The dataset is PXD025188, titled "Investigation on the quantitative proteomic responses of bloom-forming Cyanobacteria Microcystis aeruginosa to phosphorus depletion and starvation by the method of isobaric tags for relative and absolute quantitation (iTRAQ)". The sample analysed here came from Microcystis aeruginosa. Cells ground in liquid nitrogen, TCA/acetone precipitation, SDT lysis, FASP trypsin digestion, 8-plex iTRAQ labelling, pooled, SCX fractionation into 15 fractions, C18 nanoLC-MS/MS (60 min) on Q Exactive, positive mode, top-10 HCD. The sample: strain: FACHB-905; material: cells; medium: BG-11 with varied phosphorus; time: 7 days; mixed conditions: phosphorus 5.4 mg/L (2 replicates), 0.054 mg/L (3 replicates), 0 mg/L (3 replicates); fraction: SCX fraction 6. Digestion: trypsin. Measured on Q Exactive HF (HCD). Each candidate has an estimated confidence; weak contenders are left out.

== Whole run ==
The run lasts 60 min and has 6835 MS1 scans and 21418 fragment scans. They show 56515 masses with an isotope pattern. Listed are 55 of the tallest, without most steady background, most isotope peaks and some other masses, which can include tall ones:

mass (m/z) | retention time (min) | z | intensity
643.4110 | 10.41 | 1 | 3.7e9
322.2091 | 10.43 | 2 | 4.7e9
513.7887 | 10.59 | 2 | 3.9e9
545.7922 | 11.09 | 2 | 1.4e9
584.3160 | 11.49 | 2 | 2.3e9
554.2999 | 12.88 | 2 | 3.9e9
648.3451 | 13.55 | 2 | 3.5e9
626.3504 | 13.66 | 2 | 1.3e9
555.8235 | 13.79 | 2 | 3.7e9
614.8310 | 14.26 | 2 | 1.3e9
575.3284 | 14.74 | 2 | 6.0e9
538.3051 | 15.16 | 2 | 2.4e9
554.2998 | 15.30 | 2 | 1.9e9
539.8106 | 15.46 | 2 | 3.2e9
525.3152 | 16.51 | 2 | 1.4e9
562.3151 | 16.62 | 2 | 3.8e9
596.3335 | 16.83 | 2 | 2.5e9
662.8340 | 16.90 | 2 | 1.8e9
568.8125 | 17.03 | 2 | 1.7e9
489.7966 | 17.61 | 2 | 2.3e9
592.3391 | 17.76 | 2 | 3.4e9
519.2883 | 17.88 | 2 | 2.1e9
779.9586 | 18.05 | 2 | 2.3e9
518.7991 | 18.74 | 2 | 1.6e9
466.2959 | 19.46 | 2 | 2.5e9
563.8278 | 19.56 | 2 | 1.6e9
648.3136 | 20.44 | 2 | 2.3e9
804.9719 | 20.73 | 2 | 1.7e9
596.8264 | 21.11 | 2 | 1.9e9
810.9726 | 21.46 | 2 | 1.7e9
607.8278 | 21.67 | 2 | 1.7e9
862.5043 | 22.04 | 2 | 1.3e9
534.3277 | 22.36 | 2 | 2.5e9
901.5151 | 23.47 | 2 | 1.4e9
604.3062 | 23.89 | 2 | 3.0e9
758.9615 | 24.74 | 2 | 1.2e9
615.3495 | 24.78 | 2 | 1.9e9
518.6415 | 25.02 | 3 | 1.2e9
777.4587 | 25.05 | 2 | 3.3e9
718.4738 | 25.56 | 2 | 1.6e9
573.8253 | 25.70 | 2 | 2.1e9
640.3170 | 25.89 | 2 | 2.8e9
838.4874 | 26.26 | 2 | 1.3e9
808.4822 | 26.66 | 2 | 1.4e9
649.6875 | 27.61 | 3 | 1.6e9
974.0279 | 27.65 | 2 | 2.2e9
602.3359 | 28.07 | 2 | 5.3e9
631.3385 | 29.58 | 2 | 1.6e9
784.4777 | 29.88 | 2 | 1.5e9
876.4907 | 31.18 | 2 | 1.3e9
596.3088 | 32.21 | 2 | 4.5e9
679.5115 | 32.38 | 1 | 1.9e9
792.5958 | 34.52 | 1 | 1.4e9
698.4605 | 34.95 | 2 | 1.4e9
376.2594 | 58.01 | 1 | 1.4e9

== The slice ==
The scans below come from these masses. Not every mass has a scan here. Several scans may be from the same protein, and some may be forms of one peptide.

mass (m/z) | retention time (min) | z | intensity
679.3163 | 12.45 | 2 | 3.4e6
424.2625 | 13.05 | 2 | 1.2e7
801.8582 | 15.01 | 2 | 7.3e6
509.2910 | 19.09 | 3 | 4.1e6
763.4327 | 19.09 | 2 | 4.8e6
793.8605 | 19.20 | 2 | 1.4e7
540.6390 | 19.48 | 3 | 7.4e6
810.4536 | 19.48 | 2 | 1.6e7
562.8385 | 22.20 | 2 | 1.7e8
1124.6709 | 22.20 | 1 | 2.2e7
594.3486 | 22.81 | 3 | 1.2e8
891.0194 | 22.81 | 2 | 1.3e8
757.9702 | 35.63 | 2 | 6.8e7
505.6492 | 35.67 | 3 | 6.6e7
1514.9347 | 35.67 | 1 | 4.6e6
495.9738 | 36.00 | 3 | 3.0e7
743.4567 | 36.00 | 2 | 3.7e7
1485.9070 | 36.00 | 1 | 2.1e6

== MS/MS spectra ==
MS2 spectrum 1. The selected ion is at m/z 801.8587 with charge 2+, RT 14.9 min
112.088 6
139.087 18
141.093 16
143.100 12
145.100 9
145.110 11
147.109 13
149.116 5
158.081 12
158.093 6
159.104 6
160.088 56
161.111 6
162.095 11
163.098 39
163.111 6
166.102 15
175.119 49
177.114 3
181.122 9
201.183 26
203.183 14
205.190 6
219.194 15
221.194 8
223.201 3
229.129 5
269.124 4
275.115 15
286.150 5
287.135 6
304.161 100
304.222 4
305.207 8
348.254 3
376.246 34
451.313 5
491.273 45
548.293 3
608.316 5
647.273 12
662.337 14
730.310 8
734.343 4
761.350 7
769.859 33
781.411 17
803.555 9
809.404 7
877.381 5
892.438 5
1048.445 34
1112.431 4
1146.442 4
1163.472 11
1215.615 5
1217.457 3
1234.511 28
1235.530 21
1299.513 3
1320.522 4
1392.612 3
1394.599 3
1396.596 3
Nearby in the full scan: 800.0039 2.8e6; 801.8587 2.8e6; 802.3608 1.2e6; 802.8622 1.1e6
What each peak is:
- 175.119: y1
- 304.161: y2
- 647.273: y6
- 1112.431: y10
- 376.246: b1
- 491.273: b2
- 548.293: b3
- 662.337: b4
- 809.404: b5
- 158.093: y1-NH3
- 286.150: y2-H2O
- 287.135: y2-NH3
- 730.310: y7-CH4SO
- 892.438: b6-CH4SO
- 348.254: a1
- 781.411: a5
- 769.859: parent-CH4SO(2+)
- 112.088: imm. R-NH3
Rank 1: [iTRAQ8plex]-AN[Deamidated]GNFM[Oxidation]GGNDER [high, 99%]
Source protein: ATP-dependent zinc metalloprotease FtsH (ftsH, B0JL29)

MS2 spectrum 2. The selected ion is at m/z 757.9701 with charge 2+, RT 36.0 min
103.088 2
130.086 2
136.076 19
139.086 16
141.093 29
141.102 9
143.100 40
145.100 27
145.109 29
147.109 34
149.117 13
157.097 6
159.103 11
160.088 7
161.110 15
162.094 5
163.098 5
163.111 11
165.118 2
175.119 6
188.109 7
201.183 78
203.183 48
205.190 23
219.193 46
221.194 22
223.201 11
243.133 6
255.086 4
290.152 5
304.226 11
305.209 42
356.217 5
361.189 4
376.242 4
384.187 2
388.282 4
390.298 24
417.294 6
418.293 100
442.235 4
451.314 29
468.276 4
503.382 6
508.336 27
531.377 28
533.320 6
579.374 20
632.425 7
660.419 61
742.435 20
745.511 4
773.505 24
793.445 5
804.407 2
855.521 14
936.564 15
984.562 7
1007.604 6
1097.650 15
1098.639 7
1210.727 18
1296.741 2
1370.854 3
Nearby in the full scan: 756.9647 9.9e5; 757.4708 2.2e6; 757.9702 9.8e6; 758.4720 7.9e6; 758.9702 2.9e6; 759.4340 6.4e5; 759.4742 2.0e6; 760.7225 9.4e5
What each peak is:
- 451.314: y1
- 508.336: y2
- 579.374: y3
- 742.435: y4
- 855.521: y5
- 984.562: y6
- 1097.650: y7
- 418.293: b1
- 531.377: b2
- 660.419: b3
- 773.505: b4
- 936.564: b5
- 1007.604: b6
- 390.298: a1
- 503.382: a2
- 632.425: a3
- 745.511: a4
- 356.217: LEI internal
- 136.076: imm. Y
- 305.209: cleaved tag
Rank 1: [iTRAQ8plex]-ILEIYAGK[iTRAQ8plex] [high, 99%]
Source protein: ATP-dependent zinc metalloprotease FtsH (ftsH, B0JL29)

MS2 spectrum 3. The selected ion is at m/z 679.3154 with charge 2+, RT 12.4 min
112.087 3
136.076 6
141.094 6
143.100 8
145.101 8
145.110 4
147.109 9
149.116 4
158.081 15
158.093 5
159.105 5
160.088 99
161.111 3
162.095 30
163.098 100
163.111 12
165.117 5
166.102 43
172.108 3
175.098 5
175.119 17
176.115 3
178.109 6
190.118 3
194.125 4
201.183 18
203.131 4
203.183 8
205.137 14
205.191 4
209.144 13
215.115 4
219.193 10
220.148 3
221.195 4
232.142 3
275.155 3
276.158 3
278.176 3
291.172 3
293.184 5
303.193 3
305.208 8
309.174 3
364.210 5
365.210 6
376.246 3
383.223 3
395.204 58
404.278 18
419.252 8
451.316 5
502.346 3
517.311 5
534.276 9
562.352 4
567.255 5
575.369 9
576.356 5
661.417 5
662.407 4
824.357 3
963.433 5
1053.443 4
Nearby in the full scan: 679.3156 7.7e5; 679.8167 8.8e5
What each peak is:
- 175.119: y1
- 232.142: y2
- 395.204: y3
- 567.255: y5
- 824.357: y7
- 419.252: b1
- 534.276: b2
- 963.433: b6
- 158.093: y1-NH3
- 215.115: y2-NH3
- 112.087: imm. R-NH3
- 136.076: imm. Y
Rank 1: [iTRAQ8plex]-NDQEGN[Deamidated]YGR [high, 99%]
Source protein: ATP-dependent zinc metalloprotease FtsH (ftsH, B0JL29)

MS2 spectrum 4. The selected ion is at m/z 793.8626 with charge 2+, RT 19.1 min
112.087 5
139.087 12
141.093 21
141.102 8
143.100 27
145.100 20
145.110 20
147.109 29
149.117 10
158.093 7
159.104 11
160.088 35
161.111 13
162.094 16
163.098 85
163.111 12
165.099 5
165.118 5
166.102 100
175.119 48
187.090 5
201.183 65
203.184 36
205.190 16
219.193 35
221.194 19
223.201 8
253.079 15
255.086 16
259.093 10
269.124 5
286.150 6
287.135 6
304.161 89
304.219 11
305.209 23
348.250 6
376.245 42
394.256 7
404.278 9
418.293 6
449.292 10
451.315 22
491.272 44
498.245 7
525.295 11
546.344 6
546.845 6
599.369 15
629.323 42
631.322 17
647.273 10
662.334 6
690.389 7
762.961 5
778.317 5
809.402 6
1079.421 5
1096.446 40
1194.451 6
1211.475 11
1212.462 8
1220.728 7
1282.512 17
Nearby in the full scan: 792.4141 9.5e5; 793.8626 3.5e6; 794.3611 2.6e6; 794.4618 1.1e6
Compared with scan 1, this peptide measures about 15.99 Da lighter. Recurring here: that scan's b1, b2, b4, b5, y1, y2 and y6. Shifted by that mass: that scan's y10 to 1096.446.
What each peak is:
- 175.119: y1
- 304.161: y2
- 647.273: y6
- 778.317: y7
- 1096.446: y10
- 1211.475: y11
- 376.245: b1
- 491.272: b2
- 662.334: b4
- 809.402: b5
- 158.093: y1-NH3
- 286.150: y2-H2O
- 287.135: y2-NH3
- 1079.421: y10-NH3
- 1194.451: y11-NH3
- 348.250: a1
- 112.087: imm. R-NH3
Rank 1: [iTRAQ8plex]-AN[Deamidated]GNFMGGNDER [high, 99%]
Source protein: ATP-dependent zinc metalloprotease FtsH (ftsH, B0JL29)

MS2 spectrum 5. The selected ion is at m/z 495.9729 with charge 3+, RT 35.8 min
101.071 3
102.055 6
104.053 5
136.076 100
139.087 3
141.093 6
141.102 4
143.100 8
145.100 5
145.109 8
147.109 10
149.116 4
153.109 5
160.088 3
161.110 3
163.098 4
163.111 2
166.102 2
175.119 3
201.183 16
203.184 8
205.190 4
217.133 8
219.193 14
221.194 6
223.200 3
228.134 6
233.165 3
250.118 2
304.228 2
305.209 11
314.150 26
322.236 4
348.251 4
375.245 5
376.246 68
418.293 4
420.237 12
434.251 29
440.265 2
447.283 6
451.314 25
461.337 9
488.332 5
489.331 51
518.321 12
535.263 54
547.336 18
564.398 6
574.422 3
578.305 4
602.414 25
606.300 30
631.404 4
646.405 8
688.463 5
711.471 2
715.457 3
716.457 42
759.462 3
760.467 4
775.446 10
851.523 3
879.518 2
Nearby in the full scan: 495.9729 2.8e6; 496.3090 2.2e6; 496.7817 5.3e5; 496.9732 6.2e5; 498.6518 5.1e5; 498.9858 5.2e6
What each peak is:
- 451.314: y1
- 564.398: y2
- 711.471: y3
- 434.251: b1
- 547.336: b2
- 646.405: b3
- 775.446: b4
- 518.321: y6-NH3(2+)
- 102.055: imm. E
- 305.209: cleaved tag
Rank 1: [iTRAQ8plex]-EIVEFLK[iTRAQ8plex] [fairly high, 90%]
Source protein: ATP-dependent zinc metalloprotease FtsH (ftsH, B0JL29)

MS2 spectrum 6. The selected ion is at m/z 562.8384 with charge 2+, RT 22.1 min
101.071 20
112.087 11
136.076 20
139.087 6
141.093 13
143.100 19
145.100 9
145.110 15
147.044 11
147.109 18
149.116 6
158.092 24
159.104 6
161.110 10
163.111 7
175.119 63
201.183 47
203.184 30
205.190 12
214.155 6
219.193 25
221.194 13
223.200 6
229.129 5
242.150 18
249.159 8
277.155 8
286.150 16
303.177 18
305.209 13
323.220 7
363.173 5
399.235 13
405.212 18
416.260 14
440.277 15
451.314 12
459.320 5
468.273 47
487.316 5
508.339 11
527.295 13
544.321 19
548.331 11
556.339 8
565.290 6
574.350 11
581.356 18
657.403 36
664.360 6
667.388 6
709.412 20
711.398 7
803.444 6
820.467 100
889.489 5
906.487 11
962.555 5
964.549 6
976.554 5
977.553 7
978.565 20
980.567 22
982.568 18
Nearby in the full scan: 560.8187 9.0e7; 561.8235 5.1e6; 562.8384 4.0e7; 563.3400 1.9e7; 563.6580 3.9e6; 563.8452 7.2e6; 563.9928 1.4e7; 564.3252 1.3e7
What each peak is:
- 175.119: y1
- 303.177: y3
- 416.260: y4
- 544.321: y5
- 657.403: y6
- 468.273: b1
- 581.356: b2
- 709.412: b3
- 158.092: y1-NH3
- 229.129: y2-NH3
- 286.150: y3-NH3
- 399.235: y4-NH3
- 527.295: y5-NH3
- 440.277: a1
- 242.150: IGA internal
- 101.071: imm. Q
- 112.087: imm. R-NH3
- 136.076: imm. Y
Rank 1: [iTRAQ8plex]-YIQIGAR [fairly high, 95%]
Source protein: ATP-dependent zinc metalloprotease FtsH (ftsH, B0JL29)

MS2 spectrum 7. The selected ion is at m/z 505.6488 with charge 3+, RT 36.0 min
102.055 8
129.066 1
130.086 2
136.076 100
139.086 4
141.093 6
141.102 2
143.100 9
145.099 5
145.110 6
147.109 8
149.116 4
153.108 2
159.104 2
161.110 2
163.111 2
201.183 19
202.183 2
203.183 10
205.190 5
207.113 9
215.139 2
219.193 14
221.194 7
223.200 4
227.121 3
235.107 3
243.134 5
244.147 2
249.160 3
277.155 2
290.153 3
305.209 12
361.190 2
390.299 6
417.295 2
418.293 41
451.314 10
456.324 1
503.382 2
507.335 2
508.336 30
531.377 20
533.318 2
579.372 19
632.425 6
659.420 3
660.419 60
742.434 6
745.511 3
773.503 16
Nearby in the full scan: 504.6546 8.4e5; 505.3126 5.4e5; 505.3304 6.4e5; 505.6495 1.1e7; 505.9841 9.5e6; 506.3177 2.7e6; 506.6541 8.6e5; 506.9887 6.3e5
The same neutral mass as scan 2, at another charge and at about the same time. The peaks in common include scan 2's b1, b2, b3, b4, y1, y2, y3 and y4.
What each peak is:
- 451.314: y1
- 508.336: y2
- 579.372: y3
- 742.434: y4
- 418.293: b1
- 531.377: b2
- 660.419: b3
- 773.503: b4
- 390.299: a1
- 503.382: a2
- 632.425: a3
- 745.511: a4
- 129.066: AG internal
- 207.113: YA-CO internal
- 215.139: LE-CO internal
- 235.107: YA internal
- 243.134: LE internal
- 249.160: IY-CO internal
- 277.155: IY internal
- 102.055: imm. E
- 136.076: imm. Y
- 305.209: cleaved tag
Rank 1: [iTRAQ8plex]-ILEIYAGK[iTRAQ8plex] [high, 99%]
Source protein: ATP-dependent zinc metalloprotease FtsH (ftsH, B0JL29)

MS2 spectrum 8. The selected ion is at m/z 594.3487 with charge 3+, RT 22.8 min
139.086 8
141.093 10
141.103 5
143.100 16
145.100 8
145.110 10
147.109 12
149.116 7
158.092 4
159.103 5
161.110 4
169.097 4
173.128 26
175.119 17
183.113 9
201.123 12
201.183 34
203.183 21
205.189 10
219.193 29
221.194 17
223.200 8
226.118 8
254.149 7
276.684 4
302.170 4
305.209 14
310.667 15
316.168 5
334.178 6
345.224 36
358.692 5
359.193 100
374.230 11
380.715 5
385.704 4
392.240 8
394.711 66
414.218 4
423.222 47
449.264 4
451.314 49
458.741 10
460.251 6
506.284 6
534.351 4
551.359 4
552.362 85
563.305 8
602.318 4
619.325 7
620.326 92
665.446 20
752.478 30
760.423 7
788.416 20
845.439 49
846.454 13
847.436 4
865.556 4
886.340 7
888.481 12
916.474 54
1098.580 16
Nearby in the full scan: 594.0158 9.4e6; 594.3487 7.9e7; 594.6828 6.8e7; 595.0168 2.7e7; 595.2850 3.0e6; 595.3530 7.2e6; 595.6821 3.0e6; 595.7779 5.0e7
What each peak is:
- 451.314: y1
- 552.362: y2
- 276.684: y2(2+)
- 665.446: y3
- 752.478: y4
- 865.556: y5
- 392.240: b1
- 449.264: b2
- 506.284: b3
- 563.305: b4
- 620.326: b5
- 788.416: b7
- 845.439: b8
- 916.474: b9
- 534.351: y2-H2O
- 602.318: b5-H2O
- 1098.580: b11-H2O
- 760.423: a7
- 888.481: a9
- 141.103: PA-CO internal
- 169.097: PA internal
- 173.128: LS-CO internal
- 183.113: LS-H2O internal
- 201.123: LS internal
- 226.118: GPA internal
- 302.170: SIT internal
- 305.209: cleaved tag
Rank 1: [iTRAQ8plex]-SGGGGPAGALSITK[iTRAQ8plex] [high, 99%]
Source protein: ATP-dependent zinc metalloprotease FtsH (ftsH, B0JL29)

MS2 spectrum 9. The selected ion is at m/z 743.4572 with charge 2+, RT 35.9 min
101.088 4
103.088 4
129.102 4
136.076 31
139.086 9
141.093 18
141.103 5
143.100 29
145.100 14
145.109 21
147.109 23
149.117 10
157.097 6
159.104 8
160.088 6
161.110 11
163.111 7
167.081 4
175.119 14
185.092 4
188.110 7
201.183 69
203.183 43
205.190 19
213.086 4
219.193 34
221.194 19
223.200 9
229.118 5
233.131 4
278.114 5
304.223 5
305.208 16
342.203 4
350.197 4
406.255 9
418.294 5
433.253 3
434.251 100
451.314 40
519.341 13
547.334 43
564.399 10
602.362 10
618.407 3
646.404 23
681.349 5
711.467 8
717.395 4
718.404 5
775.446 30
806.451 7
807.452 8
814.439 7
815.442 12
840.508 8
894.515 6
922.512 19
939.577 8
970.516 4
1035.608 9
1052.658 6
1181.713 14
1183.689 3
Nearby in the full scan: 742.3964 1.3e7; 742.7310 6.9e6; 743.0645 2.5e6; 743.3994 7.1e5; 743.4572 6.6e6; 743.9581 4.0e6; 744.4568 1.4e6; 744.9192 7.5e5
The same neutral mass as scan 5, at another charge and at about the same time. The peaks in common include that scan's b1, b2, b3, b4, y1, y2 and y3.
What each peak is:
- 451.314: y1
- 564.399: y2
- 711.467: y3
- 840.508: y4
- 939.577: y5
- 1052.658: y6
- 434.251: b1
- 547.334: b2
- 646.404: b3
- 775.446: b4
- 922.512: b5
- 406.255: a1
- 519.341: a2
- 618.407: a3
- 894.515: a5
- 342.203: IVE internal
- 305.208: cleaved tag
Rank 1: [iTRAQ8plex]-EIVEFLK[iTRAQ8plex] [high, 99%]
Source protein: ATP-dependent zinc metalloprotease FtsH (ftsH, B0JL29)

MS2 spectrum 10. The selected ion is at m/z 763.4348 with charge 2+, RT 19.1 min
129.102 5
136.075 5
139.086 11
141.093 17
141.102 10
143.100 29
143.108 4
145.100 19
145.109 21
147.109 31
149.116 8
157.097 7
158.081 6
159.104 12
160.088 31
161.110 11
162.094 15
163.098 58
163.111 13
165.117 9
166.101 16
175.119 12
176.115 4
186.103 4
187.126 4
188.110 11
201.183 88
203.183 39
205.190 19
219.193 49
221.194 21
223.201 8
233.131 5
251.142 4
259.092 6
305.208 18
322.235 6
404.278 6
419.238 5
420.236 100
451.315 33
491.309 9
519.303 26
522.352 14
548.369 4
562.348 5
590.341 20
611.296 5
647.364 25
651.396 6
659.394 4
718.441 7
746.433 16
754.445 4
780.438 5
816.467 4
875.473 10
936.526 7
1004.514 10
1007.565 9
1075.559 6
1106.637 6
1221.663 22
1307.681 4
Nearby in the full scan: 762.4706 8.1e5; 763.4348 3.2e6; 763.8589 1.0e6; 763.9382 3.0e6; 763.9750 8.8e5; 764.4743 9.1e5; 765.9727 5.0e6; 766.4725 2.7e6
What each peak is:
- 451.315: y1
- 522.352: y2
- 651.396: y3
- 780.438: y4
- 936.526: y6
- 1007.565: y7
- 1106.637: y8
- 420.236: b1
- 519.303: b2
- 590.341: b3
- 647.364: b4
- 746.433: b5
- 875.473: b6
- 1004.514: b7
- 1075.559: b8
- 491.309: a2
- 562.348: a3
- 718.441: a5
- 305.208: cleaved tag
Rank 1: [iTRAQ8plex]-DVAGVEEAK[iTRAQ8plex] [high, 99%]
Source protein: ATP-dependent zinc metalloprotease FtsH (ftsH, B0JL29)

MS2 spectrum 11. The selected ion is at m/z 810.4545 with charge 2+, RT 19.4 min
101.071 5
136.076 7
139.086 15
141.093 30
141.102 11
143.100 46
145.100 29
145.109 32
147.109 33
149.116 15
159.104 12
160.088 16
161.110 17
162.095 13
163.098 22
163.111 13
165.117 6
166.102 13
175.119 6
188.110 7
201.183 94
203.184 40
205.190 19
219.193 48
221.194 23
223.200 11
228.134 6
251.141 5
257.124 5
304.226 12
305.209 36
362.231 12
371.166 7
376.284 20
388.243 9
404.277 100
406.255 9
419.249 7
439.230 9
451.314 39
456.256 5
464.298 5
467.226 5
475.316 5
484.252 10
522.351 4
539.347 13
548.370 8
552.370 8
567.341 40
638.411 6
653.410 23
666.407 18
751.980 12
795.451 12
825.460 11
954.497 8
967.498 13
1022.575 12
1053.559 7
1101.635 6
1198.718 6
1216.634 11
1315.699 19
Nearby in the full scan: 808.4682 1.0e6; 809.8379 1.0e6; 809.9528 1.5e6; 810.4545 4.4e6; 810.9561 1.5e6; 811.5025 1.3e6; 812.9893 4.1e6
What each peak is:
- 451.314: y1
- 552.370: y2
- 653.410: y3
- 825.460: y5
- 954.497: y6
- 1053.559: y7
- 1216.634: y8
- 404.277: b1
- 567.341: b2
- 666.407: b3
- 795.451: b4
- 967.498: b6
- 376.284: a1
- 539.347: a2
- 638.411: a3
- 136.076: imm. Y
- 305.209: cleaved tag
Rank 1: [iTRAQ8plex]-VYVEGDTTK[iTRAQ8plex] [high, 99%]
Source protein: ATP-dependent zinc metalloprotease FtsH (ftsH, B0JL29)

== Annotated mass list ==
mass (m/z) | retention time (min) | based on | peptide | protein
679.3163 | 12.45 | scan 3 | [iTRAQ8plex]-NDQEGN[Deamidated]YGR | ftsH
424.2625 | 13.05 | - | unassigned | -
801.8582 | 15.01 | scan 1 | [iTRAQ8plex]-AN[Deamidated]GNFM[Oxidation]GGNDER | ftsH
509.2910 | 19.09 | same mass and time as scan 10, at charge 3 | [iTRAQ8plex]-DVAGVEEAK[iTRAQ8plex] | ftsH
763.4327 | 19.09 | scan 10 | [iTRAQ8plex]-DVAGVEEAK[iTRAQ8plex] | ftsH
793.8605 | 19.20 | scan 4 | [iTRAQ8plex]-AN[Deamidated]GNFMGGNDER | ftsH
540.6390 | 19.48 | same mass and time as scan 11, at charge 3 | [iTRAQ8plex]-VYVEGDTTK[iTRAQ8plex] | ftsH
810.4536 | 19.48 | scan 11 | [iTRAQ8plex]-VYVEGDTTK[iTRAQ8plex] | ftsH
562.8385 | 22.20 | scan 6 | [iTRAQ8plex]-YIQIGAR | ftsH
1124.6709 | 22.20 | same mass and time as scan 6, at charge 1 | [iTRAQ8plex]-YIQIGAR | ftsH
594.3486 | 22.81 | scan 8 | [iTRAQ8plex]-SGGGGPAGALSITK[iTRAQ8plex] | ftsH
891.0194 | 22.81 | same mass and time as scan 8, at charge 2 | [iTRAQ8plex]-SGGGGPAGALSITK[iTRAQ8plex] | ftsH
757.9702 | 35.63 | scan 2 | [iTRAQ8plex]-ILEIYAGK[iTRAQ8plex] | ftsH
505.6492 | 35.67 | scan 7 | [iTRAQ8plex]-ILEIYAGK[iTRAQ8plex] | ftsH
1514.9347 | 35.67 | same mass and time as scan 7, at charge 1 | [iTRAQ8plex]-ILEIYAGK[iTRAQ8plex] | ftsH
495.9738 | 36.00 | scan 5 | [iTRAQ8plex]-EIVEFLK[iTRAQ8plex] | ftsH
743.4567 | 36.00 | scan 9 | [iTRAQ8plex]-EIVEFLK[iTRAQ8plex] | ftsH
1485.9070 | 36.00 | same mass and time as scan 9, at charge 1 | [iTRAQ8plex]-EIVEFLK[iTRAQ8plex] | ftsH

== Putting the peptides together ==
- Scans 1, 2, 3, 4, 5, 6, 7, 8, 9, 10 and 11: 8 peptides of ATP-dependent zinc metalloprotease FtsH (ftsH, B0JL29). These scans cover residues 73-81, 139-152, 157-165, 170-178, 183-189, 194-200, 278-289 and 349-356 of its 625 residues.